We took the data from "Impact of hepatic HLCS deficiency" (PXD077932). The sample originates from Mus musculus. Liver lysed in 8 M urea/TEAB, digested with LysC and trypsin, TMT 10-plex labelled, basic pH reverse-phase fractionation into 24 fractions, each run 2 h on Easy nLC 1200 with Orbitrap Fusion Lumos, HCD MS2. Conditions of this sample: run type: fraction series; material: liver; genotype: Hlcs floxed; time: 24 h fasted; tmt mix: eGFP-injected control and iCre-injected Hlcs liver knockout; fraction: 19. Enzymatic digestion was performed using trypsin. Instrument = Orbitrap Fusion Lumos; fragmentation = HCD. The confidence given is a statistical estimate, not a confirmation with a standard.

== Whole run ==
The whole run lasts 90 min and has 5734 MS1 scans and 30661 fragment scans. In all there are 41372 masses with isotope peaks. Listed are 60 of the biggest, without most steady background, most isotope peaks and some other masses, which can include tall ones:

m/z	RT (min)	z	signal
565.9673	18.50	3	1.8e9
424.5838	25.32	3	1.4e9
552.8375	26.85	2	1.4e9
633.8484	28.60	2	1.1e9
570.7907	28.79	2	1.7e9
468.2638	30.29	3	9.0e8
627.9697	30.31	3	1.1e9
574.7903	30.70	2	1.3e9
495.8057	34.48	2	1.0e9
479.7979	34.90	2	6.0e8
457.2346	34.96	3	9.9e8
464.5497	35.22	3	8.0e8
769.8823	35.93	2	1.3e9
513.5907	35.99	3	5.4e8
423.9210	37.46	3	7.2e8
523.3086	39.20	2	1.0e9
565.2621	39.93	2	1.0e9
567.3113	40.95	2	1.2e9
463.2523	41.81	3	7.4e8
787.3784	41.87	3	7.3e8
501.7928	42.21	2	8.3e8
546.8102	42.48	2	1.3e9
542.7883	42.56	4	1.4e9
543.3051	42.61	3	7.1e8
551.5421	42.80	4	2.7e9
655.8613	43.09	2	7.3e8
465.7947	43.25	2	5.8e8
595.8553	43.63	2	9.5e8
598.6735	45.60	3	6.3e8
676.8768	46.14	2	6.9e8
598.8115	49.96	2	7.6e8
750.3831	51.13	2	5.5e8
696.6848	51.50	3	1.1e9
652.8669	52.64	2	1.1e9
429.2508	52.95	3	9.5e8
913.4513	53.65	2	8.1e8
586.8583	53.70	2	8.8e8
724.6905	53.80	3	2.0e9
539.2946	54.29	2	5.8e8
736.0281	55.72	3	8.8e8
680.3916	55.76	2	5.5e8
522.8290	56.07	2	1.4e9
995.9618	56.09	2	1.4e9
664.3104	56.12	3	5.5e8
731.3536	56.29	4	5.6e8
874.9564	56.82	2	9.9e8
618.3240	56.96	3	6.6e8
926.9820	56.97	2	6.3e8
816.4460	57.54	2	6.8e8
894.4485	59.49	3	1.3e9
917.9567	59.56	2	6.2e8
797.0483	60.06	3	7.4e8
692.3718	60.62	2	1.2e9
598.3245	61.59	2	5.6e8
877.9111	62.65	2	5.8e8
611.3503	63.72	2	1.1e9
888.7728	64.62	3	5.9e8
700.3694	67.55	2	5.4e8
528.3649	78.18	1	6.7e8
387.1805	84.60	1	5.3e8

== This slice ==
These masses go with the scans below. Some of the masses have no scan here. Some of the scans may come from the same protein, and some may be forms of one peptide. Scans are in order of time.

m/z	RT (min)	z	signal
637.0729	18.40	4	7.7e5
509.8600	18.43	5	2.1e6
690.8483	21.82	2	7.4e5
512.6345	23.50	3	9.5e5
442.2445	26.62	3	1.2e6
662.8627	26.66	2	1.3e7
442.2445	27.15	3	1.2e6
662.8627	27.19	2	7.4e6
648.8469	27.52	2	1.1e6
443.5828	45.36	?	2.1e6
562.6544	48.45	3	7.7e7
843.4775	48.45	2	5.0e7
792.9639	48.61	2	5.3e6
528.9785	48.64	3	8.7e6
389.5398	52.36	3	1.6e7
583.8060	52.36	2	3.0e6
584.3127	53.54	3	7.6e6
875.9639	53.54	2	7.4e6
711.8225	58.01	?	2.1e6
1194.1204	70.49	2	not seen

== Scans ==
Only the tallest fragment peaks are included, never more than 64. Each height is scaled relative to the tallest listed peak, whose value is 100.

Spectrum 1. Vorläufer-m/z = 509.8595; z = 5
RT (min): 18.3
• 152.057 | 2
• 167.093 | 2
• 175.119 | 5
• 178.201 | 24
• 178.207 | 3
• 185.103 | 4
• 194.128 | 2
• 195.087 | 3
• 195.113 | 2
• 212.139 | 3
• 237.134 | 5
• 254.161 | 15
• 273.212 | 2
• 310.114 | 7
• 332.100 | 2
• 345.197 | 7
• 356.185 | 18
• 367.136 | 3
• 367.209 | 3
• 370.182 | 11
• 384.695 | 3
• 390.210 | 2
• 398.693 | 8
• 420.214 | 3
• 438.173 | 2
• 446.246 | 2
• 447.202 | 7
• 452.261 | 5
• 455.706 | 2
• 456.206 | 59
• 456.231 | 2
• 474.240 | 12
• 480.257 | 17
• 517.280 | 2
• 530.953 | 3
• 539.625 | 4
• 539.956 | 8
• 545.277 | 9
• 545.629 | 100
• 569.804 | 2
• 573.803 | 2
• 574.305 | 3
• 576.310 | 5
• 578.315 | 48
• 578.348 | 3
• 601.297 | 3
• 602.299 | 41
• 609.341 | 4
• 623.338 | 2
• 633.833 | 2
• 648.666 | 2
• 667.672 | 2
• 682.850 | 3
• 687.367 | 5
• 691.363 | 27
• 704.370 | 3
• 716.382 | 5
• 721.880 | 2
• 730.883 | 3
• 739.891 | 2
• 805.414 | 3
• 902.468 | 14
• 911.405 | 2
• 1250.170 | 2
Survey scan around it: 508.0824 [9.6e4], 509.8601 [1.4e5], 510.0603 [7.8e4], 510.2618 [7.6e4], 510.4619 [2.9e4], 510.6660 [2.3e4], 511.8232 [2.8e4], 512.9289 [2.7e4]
Annotated peaks: 175.119 (y1 +R); 390.210 (y3 +QS); 576.310 (y5 +SV); 704.370 (y6 +Q); 805.414 (y7 +T); 902.468 (y8 +P); 578.315 (y10 2+ +PR); 691.363 (y12 2+ +PE); 545.629 (y14 3+ +PR); 648.666 (y17 3+ +HGD); 667.672 (y18 3+ +G); 345.197 (b1 +[TMT6plex]-D); 474.240 (b2 +E); 545.277 (b3 +A); 602.299 (b4 +G); 370.182 (b5 2+ +H); 398.693 (b6 2+ +G); 911.405 (b7 +D); 456.206 (b7 2+); 569.804 (y10-NH3 2+); 633.833 (y11-H2O 2+); 682.850 (y12-NH3 2+); 456.231 (b2-H2O); 447.202 (b7-H2O 2+); 446.246 (a2); 517.280 (a3); 574.305 (a4); 167.093 (internal GH-CO); 195.087 (internal GH); 254.161 (internal PR); 310.114 (internal HGD); 367.136 (internal GHGD); 452.261 (internal PRPT); 480.257 (internal PRPE)
Suggested sequence: [TMT6plex]-DEAGHGDPRPEPRPTQSVQSR
Estimated confidence: 0.99
From: Serine/threonine-protein kinase TAO3 (Taok3, Q8BYC6)

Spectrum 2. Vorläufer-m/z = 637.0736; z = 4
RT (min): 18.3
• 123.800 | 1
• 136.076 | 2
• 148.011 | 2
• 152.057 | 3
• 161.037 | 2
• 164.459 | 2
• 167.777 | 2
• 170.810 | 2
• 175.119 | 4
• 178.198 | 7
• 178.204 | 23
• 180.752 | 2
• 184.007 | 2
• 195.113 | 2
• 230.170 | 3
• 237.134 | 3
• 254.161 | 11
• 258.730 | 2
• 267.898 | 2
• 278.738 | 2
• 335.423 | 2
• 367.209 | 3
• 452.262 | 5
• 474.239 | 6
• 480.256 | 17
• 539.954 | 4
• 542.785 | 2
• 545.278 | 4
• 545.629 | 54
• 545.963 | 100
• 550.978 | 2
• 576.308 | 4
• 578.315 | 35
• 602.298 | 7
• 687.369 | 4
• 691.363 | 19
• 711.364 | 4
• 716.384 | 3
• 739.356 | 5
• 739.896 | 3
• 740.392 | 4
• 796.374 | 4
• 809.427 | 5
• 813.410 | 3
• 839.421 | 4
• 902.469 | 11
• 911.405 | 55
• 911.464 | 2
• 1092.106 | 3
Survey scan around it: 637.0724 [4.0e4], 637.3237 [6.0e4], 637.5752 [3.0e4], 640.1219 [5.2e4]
The same neutral mass as scan 1, at another charge and at about the same time. The peaks in common include scan 1's b4, b7, y1, y5, y8, y10 2+, y12 2+ and y14 3+.
Annotated peaks: 175.119 (y1 +R); 576.308 (y5); 902.469 (y8 +PTQ); 578.315 (y10 2+ +PR); 691.363 (y12 2+ +PE); 545.629 (y14 3+ +PR); 474.239 (b2 +[TMT6plex]-DE); 545.278 (b3 +A); 602.298 (b4 +G); 739.356 (b5 +H); 796.374 (b6 +G); 911.405 (b7 +D); 809.427 (y14-NH3 2+); 813.410 (b13-H2O 2+); 711.364 (a5); 254.161 (internal PR); 452.262 (internal PRPT); 480.256 (internal PRPE); 230.170 (intact tag); 545.963 (y14 3+ iso1)
Suggested sequence: [TMT6plex]-DEAGHGDPRPEPRPTQSVQSR
Estimated confidence: 0.99
From: Serine/threonine-protein kinase TAO3 (Taok3, Q8BYC6)

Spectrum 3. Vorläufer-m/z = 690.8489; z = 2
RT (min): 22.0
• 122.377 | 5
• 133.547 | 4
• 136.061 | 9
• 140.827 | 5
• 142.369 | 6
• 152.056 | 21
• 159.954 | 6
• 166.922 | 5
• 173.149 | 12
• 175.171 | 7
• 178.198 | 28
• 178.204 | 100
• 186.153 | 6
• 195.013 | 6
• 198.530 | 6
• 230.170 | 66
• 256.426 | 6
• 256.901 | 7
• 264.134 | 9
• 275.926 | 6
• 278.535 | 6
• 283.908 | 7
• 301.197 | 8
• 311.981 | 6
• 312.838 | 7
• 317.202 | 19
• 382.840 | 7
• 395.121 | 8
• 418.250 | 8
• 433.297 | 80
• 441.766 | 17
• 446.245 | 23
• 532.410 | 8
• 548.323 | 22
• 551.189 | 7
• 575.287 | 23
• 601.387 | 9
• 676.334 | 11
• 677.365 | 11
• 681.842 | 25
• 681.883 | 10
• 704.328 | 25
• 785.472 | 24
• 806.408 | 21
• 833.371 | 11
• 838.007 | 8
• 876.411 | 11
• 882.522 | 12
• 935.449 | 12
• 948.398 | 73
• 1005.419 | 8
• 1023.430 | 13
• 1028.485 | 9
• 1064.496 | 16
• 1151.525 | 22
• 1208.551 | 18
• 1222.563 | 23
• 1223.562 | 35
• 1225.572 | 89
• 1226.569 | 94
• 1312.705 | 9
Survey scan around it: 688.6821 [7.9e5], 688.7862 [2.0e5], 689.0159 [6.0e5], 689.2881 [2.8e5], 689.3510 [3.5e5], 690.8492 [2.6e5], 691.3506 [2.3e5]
Annotated peaks: 433.297 (y2 +GK[TMT6plex]); 548.323 (y3 +D); 677.365 (y4 +E); 806.408 (y5 +E); 935.449 (y6 +E); 1064.496 (y7 +E); 317.202 (b1 +[TMT6plex]-S); 446.245 (b2 +E); 575.287 (b3 +E); 704.328 (b4 +E); 833.371 (b5 +E); 948.398 (b6 +D); 1005.419 (b7 +G); 418.250 (a2); 676.334 (a4); 681.842 (p-H2O 2+); 230.170 (intact tag)
Suggested sequence: [TMT6plex]-SEEEEDGK[TMT6plex]
Estimated confidence: 0.99
From: DNA topoisomerase 1 (Top1, Q04750)

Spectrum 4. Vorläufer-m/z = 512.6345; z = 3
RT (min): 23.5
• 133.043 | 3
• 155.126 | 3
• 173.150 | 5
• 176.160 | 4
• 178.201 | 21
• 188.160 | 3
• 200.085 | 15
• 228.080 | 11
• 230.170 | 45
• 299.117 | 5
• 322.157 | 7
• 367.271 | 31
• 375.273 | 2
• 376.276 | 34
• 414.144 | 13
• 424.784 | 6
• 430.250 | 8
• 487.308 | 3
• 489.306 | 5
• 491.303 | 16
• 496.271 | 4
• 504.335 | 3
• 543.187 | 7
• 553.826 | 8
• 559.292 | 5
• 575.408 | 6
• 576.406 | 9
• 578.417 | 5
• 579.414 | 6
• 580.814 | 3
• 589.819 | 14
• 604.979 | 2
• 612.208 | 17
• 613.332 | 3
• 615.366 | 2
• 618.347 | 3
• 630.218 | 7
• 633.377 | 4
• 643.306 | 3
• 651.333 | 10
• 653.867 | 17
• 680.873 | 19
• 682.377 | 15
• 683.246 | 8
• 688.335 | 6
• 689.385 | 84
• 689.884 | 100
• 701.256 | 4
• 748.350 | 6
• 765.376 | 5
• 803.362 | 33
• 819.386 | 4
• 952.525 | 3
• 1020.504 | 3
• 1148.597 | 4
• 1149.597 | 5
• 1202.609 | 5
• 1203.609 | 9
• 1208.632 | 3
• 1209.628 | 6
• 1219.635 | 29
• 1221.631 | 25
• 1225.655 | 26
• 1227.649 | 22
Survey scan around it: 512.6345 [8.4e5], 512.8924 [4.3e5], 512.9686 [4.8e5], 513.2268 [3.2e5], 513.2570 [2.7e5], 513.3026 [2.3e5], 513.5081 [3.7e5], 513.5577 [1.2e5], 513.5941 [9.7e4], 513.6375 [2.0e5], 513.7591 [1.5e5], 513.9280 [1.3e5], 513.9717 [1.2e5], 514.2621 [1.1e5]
Annotated peaks: 376.276 (y1 +K[TMT6plex]); 367.271 (y2 2+ +K[TMT6plex]); 424.784 (y3 2+ +D); 489.306 (y4 2+ +E); 553.826 (y5 2+ +E); 618.347 (y6 2+ +E); 430.250 (b2 +[TMT6plex]-AE); 559.292 (b3 +E); 688.335 (b4 +E); 803.362 (b5 +D); 580.814 (b6 2+ +K[TMT6plex]); 230.170 (intact tag)
Suggested sequence: [TMT6plex]-AEEEDK[TMT6plex]K[TMT6plex]
Estimated confidence: 0.99
From: Endoplasmic reticulum chaperone BiP (Hspa5, P20029)

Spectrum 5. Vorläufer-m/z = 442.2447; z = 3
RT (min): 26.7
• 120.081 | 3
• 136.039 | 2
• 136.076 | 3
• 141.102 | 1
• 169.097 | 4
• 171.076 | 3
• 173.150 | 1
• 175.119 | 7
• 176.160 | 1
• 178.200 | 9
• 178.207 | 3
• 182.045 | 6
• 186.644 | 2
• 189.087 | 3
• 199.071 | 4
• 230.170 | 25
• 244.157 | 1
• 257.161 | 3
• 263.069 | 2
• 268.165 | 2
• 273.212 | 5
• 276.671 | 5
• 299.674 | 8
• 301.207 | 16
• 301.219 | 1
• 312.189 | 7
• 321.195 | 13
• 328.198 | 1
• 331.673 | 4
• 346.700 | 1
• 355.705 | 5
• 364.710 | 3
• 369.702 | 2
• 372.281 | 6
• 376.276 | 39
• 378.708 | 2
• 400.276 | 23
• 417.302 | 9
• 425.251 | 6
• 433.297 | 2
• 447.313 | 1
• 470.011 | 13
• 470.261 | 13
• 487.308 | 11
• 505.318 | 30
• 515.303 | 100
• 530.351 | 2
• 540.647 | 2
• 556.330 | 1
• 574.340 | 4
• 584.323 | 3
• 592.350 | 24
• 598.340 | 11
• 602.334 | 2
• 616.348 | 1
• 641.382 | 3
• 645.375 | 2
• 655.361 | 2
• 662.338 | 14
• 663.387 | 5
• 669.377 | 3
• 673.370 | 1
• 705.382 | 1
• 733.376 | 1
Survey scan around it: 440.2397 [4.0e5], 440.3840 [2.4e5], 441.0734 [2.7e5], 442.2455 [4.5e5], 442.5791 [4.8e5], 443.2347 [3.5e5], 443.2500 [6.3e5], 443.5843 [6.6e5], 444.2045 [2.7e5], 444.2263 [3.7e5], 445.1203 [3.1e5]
Annotated peaks: 376.276 (y1 +K[TMT6plex]); 505.318 (y2 +E); 592.350 (y3 +S); 663.387 (y4 +A); 301.207 (b1 +[TMT6plex]-A); 400.276 (b2 +V); 515.303 (b3 +D); 662.338 (b4 +M[Oxidation]); 733.376 (b5 +A); 244.157 (y2-H2O 2+); 574.340 (y3-H2O); 645.375 (y4-H2O); 598.340 (b4-CH4SO); 669.377 (b5-CH4SO); 273.212 (a1); 372.281 (a2); 487.308 (a3); 705.382 (a5); 263.069 (internal DM[Oxidation]); 230.170 (intact tag)
Suggested sequence: [TMT6plex]-AVDM[Oxidation]ASEK[TMT6plex]
Estimated confidence: 0.99
From: SAP domain-containing ribonucleoprotein (Sarnp, Q9D1J3)

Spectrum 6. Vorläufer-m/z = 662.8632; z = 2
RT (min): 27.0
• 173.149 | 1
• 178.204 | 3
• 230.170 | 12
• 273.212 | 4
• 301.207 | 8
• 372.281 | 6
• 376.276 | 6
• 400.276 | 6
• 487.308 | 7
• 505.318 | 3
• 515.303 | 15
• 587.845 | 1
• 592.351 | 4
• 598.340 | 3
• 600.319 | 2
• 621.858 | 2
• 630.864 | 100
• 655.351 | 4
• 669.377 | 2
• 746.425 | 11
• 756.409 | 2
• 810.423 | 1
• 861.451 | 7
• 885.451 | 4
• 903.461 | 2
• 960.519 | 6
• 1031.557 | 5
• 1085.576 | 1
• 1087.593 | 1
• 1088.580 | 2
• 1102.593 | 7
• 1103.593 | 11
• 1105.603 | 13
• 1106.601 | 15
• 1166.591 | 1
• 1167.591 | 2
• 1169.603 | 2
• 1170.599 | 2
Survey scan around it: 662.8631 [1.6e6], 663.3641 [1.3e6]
The same neutral mass as scan 5, in a different charge state and at about the same time. The peaks in common include scan 5's b1, b2, b3, y1, y2 and y3.
Annotated peaks: 376.276 (y1 +K[TMT6plex]); 505.318 (y2 +E); 592.351 (y3 +S); 810.423 (y5 +M[Oxidation]A); 301.207 (b1 +[TMT6plex]-A); 400.276 (b2 +V); 515.303 (b3 +D); 746.425 (y5-CH4SO); 861.451 (y6-CH4SO); 960.519 (y7-CH4SO); 598.340 (b4-CH4SO); 669.377 (b5-CH4SO); 756.409 (b6-CH4SO); 885.451 (b7-CH4SO); 273.212 (a1); 372.281 (a2); 487.308 (a3); 630.864 (p-CH4SO 2+); 230.170 (intact tag)
Suggested sequence: [TMT6plex]-AVDM[Oxidation]ASEK[TMT6plex]
Estimated confidence: 0.99
From: SAP domain-containing ribonucleoprotein (Sarnp, Q9D1J3)

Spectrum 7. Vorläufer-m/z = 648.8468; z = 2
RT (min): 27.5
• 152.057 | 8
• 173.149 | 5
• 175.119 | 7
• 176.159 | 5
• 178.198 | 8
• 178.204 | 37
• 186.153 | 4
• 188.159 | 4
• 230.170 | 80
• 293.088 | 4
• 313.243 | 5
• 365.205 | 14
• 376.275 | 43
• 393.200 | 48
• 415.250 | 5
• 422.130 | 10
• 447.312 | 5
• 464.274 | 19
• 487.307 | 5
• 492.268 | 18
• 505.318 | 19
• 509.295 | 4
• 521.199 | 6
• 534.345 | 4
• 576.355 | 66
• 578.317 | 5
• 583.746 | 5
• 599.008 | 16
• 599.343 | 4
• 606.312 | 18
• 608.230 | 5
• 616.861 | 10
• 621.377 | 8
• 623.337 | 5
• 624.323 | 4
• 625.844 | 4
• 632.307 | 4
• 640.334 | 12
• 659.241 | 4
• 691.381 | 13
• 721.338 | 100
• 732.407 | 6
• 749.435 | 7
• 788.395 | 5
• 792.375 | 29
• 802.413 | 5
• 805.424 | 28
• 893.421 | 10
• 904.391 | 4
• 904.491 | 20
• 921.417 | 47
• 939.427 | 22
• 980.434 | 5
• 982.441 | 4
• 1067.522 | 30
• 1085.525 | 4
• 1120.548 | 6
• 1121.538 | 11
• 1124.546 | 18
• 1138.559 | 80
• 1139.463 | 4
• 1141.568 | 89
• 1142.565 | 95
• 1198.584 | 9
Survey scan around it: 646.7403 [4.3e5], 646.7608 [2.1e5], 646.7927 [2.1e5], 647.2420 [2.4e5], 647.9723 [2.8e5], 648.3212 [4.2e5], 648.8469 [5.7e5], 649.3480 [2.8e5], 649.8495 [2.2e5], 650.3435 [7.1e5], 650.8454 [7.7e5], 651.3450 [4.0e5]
Annotated peaks: 376.275 (y1 +K[TMT6plex]); 505.318 (y2 +E); 576.355 (y3 +A); 691.381 (y4 +D); 805.424 (y5 +N); 904.491 (y6 +V); 393.200 (b1 +[TMT6plex]-M[Dioxidation]); 492.268 (b2 +V); 606.312 (b3 +N); 721.338 (b4 +D); 792.375 (b5 +A); 921.417 (b6 +E); 487.307 (y2-H2O); 788.395 (y5-NH3); 904.391 (b6-NH3); 365.205 (a1); 464.274 (a2); 578.317 (a3); 893.421 (a6); 640.334 (p-NH3 2+); 230.170 (intact tag)
Suggested sequence: [TMT6plex]-M[Dioxidation]VNDAEK[TMT6plex]
Estimated confidence: 0.90
From: Endoplasmic reticulum chaperone BiP (Hspa5, P20029)

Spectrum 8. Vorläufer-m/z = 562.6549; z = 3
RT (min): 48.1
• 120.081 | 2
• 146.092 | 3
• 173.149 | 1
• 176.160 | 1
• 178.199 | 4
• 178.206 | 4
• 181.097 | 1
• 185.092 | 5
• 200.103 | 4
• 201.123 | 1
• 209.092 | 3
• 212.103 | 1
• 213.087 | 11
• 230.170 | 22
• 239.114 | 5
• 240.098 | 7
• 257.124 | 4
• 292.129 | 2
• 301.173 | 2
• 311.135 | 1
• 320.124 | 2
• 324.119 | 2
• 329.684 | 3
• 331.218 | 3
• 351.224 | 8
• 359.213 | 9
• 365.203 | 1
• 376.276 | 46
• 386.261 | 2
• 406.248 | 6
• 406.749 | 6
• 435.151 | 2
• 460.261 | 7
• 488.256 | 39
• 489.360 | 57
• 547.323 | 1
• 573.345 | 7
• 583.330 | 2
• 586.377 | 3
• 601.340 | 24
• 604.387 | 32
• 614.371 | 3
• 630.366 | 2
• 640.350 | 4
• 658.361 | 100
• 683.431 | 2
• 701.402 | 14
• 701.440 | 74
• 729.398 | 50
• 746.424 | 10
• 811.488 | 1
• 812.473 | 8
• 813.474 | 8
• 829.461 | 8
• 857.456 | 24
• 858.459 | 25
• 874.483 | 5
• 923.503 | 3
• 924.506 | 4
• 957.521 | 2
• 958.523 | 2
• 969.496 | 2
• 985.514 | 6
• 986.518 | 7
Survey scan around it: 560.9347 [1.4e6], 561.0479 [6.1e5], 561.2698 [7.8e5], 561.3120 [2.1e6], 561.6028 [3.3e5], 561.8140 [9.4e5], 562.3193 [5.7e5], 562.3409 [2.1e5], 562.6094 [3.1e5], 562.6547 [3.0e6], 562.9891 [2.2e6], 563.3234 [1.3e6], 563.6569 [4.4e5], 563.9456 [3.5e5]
Annotated peaks: 376.276 (y1 +K[TMT6plex]); 489.360 (y2 +L); 604.387 (y3 +D); 701.440 (y4 +P); 351.224 (y4 2+); 359.213 (b1 +[TMT6plex]-E); 488.256 (b2 +E); 601.340 (b3 +L); 658.361 (b4 +G); 729.398 (b5 +A); 857.456 (b6 +Q); 985.514 (b7 +Q); 586.377 (y3-H2O); 683.431 (y4-H2O); 811.488 (y5-H2O); 812.473 (y5-NH3); 406.248 (y5-H2O 2+); 583.330 (b3-H2O); 640.350 (b4-H2O); 331.218 (a1); 460.261 (a2); 573.345 (a3); 630.366 (a4); 701.402 (a5); 829.461 (a6); 957.521 (a7); 185.092 (internal PD-CO); 200.103 (internal AQ); 213.087 (internal PD); 257.124 (internal QQ); 230.170 (intact tag); 406.749 (y5-H2O 2+ iso1); 858.459 (b6 iso1); 986.518 (b7 iso1)
Suggested sequence: [TMT6plex]-EELGAQQPDLK[TMT6plex]
Estimated confidence: 0.99
From: Sepiapterin reductase (Spr, Q64105)

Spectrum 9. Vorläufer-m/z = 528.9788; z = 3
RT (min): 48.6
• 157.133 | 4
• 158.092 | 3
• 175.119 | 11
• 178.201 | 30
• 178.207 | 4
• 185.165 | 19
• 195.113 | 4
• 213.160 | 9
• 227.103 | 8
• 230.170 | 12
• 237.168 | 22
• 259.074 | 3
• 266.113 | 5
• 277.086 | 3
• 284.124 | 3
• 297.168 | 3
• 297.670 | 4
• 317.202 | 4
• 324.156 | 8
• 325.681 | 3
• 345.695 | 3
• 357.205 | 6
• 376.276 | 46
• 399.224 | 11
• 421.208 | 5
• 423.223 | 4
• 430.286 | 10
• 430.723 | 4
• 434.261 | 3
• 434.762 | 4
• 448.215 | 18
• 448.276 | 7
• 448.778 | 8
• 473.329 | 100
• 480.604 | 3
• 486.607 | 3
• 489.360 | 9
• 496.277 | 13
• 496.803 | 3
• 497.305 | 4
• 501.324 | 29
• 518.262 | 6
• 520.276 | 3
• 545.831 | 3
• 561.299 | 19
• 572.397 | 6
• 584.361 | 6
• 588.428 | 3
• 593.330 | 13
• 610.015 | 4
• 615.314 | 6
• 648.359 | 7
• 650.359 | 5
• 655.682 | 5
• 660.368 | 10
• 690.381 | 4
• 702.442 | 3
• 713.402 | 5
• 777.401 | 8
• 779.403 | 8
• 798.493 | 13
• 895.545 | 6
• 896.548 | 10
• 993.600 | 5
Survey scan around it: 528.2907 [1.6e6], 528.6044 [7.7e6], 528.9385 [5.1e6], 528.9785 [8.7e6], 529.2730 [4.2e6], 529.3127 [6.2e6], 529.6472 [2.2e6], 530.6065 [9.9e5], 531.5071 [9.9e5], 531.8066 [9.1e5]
Annotated peaks: 376.276 (y1 +K[TMT6plex]); 473.329 (y2 +P); 237.168 (y2 2+); 572.397 (y3 +V); 798.493 (y5 +PE); 895.545 (y6 +P); 448.276 (y6 2+); 496.803 (y7 2+ +P); 213.160 (b2 +LV); 399.224 (b4 +EG); 496.277 (b5 +P); 593.330 (b6 +P); 690.381 (b7 +P); 185.165 (a2); 195.113 (internal PP); 227.103 (internal PE); 266.113 (internal EGP-H2O); 284.124 (internal EGP); 324.156 (internal PPE); 421.208 (internal PPPE); 423.223 (internal PPEV); 518.262 (internal PPPPE); 520.276 (internal PPPEV); 615.314 (internal PPPPPE); 230.170 (intact tag); 448.778 (y6 2+ iso1); 497.305 (y7 2+ iso1)
Suggested sequence: LVEGPPPPPEVPK[TMT6plex]
Estimated confidence: 0.99
From: Large ribosomal subunit protein uL22m (Mrpl22, Q8BU88)

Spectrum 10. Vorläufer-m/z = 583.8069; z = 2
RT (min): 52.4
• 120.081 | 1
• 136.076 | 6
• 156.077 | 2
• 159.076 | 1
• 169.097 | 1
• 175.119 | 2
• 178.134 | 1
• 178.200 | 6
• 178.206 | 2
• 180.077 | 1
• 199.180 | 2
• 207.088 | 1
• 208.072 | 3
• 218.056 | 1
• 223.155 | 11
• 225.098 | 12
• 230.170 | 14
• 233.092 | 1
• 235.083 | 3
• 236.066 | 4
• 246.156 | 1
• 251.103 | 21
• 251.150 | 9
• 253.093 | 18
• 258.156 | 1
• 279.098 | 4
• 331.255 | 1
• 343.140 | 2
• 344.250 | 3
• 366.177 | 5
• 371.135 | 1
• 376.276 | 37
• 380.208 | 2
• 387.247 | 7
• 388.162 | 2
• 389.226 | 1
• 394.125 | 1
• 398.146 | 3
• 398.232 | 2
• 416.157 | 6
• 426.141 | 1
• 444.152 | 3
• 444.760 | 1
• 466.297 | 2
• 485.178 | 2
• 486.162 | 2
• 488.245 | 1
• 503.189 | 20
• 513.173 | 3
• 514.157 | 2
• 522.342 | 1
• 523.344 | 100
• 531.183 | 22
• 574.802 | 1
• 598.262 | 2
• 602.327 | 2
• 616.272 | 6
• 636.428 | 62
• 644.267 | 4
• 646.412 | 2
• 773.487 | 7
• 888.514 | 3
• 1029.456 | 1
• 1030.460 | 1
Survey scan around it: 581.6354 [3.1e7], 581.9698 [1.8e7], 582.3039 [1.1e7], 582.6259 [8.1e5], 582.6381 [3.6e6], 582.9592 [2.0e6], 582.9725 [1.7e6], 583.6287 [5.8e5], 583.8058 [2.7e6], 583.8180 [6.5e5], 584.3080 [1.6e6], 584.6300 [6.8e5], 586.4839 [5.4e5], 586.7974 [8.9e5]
Annotated peaks: 376.276 (y1 +K[TMT6plex]); 523.344 (y2 +F); 636.428 (y3 +L); 773.487 (y4 +H); 387.247 (y4 2+); 888.514 (y5 +D); 444.760 (y5 2+); 279.098 (b2 +DY); 394.125 (b3 +D); 531.183 (b4 +H); 644.267 (b5 +L); 513.173 (b4-H2O); 251.103 (a2); 503.189 (a4); 616.272 (a5); 574.802 (p-H2O 2+); 223.155 (internal HL-CO); 225.098 (internal DH-CO); 251.150 (internal HL); 253.093 (internal DH); 366.177 (internal DHL); 416.157 (internal YDH); 120.081 (immonium F); 136.076 (immonium Y); 230.170 (intact tag)
Suggested sequence: DYDHLFK[TMT6plex]
Estimated confidence: 0.95
From: Ras-related protein Rab-35 (Rab35, Q6PHN9)

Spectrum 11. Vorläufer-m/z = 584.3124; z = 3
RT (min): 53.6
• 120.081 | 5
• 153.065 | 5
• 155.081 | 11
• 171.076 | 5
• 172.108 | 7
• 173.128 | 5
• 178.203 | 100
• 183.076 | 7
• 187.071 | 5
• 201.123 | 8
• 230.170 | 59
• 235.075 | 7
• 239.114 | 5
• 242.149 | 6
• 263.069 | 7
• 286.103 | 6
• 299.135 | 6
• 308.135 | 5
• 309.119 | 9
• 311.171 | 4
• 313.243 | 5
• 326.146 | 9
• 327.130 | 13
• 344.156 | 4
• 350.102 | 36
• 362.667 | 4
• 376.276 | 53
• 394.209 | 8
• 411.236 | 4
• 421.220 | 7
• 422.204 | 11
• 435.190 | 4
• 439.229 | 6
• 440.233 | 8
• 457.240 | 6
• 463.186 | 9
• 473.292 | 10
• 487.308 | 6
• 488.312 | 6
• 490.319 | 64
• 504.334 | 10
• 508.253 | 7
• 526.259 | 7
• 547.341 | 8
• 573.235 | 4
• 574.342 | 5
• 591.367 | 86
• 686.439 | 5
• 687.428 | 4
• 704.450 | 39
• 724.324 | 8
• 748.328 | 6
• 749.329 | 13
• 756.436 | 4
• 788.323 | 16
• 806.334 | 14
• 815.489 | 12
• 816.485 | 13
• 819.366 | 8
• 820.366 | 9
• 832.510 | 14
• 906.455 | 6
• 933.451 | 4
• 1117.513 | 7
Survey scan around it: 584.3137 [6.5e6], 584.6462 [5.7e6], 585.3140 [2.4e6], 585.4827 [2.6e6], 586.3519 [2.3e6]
Annotated peaks: 376.276 (y1 +K[TMT6plex]); 490.319 (y2 +N); 591.367 (y3 +T); 704.450 (y4 +L); 832.510 (y5 +Q); 344.156 (b4); 457.240 (b5 +I); 806.334 (b8 +SM[Oxidation]D); 574.342 (y3-NH3); 686.439 (y4-H2O); 687.428 (y4-NH3); 815.489 (y5-NH3); 183.076 (b2-NH3); 239.114 (b3-H2O); 326.146 (b4-H2O); 327.130 (b4-NH3); 439.229 (b5-H2O); 526.259 (b6-H2O); 788.323 (b8-H2O); 172.108 (a2); 173.128 (internal SI-CO); 201.123 (internal SI); 235.075 (internal SM[Oxidation]); 242.149 (internal LQ); 263.069 (internal M[Oxidation]D); 350.102 (internal SM[Oxidation]D); 435.190 (internal SISM[Oxidation]); 463.186 (internal ISM[Oxidation]D); 230.170 (intact tag)
Suggested sequence: QAGSISM[Oxidation]DLQLTNK[TMT6plex]
Estimated confidence: 0.99
From: AP-1 complex subunit beta-1 (Ap1b1, O35643)

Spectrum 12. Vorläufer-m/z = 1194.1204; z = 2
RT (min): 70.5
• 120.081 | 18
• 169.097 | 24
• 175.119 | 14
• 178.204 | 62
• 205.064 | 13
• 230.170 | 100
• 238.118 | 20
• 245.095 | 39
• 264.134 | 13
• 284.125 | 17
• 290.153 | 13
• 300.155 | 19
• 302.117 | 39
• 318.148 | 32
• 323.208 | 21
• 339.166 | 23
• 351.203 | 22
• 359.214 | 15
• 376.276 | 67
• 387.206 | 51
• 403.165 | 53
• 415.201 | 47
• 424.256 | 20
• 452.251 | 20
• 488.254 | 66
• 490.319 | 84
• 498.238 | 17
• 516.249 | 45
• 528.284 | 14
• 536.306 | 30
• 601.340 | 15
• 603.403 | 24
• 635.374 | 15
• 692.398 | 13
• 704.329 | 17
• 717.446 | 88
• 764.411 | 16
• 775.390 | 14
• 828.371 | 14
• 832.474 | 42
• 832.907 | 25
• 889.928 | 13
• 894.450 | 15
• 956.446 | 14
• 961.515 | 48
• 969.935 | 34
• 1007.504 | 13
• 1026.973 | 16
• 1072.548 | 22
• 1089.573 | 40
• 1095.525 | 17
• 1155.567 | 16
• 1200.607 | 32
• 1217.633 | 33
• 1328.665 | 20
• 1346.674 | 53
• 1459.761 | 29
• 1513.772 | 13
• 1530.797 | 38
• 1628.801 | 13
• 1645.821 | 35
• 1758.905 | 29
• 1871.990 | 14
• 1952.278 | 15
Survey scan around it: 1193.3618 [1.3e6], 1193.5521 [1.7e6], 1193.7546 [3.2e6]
Annotated peaks: 376.276 (y1 +K[TMT6plex]); 490.319 (y2 +N); 603.403 (y3 +I); 717.446 (y4 +N); 832.474 (y5 +D); 961.515 (y6 +E); 1089.573 (y7 +Q); 1217.633 (y8 +Q); 1346.674 (y9 +E); 1459.761 (y10 +L); 1530.797 (y11 +A); 1645.821 (y12 +D); 1758.905 (y13 +L); 1871.990 (y14 +I); 403.165 (b4); 516.249 (b5 +I); 1072.548 (y7-NH3); 1200.607 (y8-NH3); 1328.665 (y9-H2O); 1513.772 (y11-NH3); 1628.801 (y12-NH3); 339.166 (b4-CH4SO); 452.251 (b5-CH4SO); 498.238 (b5-H2O); 318.148 (a3); 488.254 (a5); 205.064 (internal M[Oxidation]G); 245.095 (internal PM[Oxidation]); 300.155 (internal LDA); 302.117 (internal PM[Oxidation]G); 415.201 (internal PM[Oxidation]GI); 528.284 (internal PM[Oxidation]GII); 230.170 (intact tag)
Suggested sequence: TPM[Oxidation]GIILDALEQQEDNINK[TMT6plex]
Estimated confidence: 0.95
From: PRA1 family protein 3 (Arl6ip5, Q8R5J9)

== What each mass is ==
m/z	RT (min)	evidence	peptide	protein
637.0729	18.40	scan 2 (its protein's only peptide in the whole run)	[TMT6plex]-DEAGHGDPRPEPRPTQSVQSR	Taok3 (rests on one peptide)
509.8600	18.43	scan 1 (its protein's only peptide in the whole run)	[TMT6plex]-DEAGHGDPRPEPRPTQSVQSR	Taok3 (rests on one peptide)
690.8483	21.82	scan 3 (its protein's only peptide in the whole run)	[TMT6plex]-SEEEEDGK[TMT6plex]	Top1 (rests on one peptide)
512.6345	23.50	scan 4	[TMT6plex]-AEEEDK[TMT6plex]K[TMT6plex]	Hspa5
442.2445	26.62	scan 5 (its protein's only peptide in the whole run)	[TMT6plex]-AVDM[Oxidation]ASEK[TMT6plex]	Sarnp (rests on one peptide)
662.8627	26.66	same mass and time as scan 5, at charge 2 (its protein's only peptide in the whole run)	[TMT6plex]-AVDM[Oxidation]ASEK[TMT6plex]	Sarnp (rests on one peptide)
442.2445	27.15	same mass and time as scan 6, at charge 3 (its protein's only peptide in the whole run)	[TMT6plex]-AVDM[Oxidation]ASEK[TMT6plex]	Sarnp (rests on one peptide)
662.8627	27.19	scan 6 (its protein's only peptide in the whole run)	[TMT6plex]-AVDM[Oxidation]ASEK[TMT6plex]	Sarnp (rests on one peptide)
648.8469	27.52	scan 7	[TMT6plex]-M[Dioxidation]VNDAEK[TMT6plex]	Hspa5
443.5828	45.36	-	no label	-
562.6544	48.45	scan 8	[TMT6plex]-EELGAQQPDLK[TMT6plex]	Spr
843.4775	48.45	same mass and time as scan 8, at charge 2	[TMT6plex]-EELGAQQPDLK[TMT6plex]	Spr
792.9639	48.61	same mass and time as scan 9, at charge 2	LVEGPPPPPEVPK[TMT6plex]	Mrpl22
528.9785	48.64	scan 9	LVEGPPPPPEVPK[TMT6plex]	Mrpl22
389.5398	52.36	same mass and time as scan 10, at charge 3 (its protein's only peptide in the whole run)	DYDHLFK[TMT6plex]	Rab35 (rests on one peptide)
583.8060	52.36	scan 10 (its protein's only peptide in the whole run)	DYDHLFK[TMT6plex]	Rab35 (rests on one peptide)
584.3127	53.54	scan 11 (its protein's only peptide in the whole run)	QAGSISM[Oxidation]DLQLTNK[TMT6plex]	Ap1b1 (rests on one peptide)
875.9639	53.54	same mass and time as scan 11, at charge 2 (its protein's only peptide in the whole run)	QAGSISM[Oxidation]DLQLTNK[TMT6plex]	Ap1b1 (rests on one peptide)
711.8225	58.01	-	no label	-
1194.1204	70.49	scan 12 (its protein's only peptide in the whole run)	TPM[Oxidation]GIILDALEQQEDNINK[TMT6plex]	Arl6ip5 (rests on one peptide)

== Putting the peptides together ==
- Scans 4 and 7: 2 peptides of Endoplasmic reticulum chaperone BiP (Hspa5, P20029). These scans cover residues 19-25 and 542-548 of its 655 residues.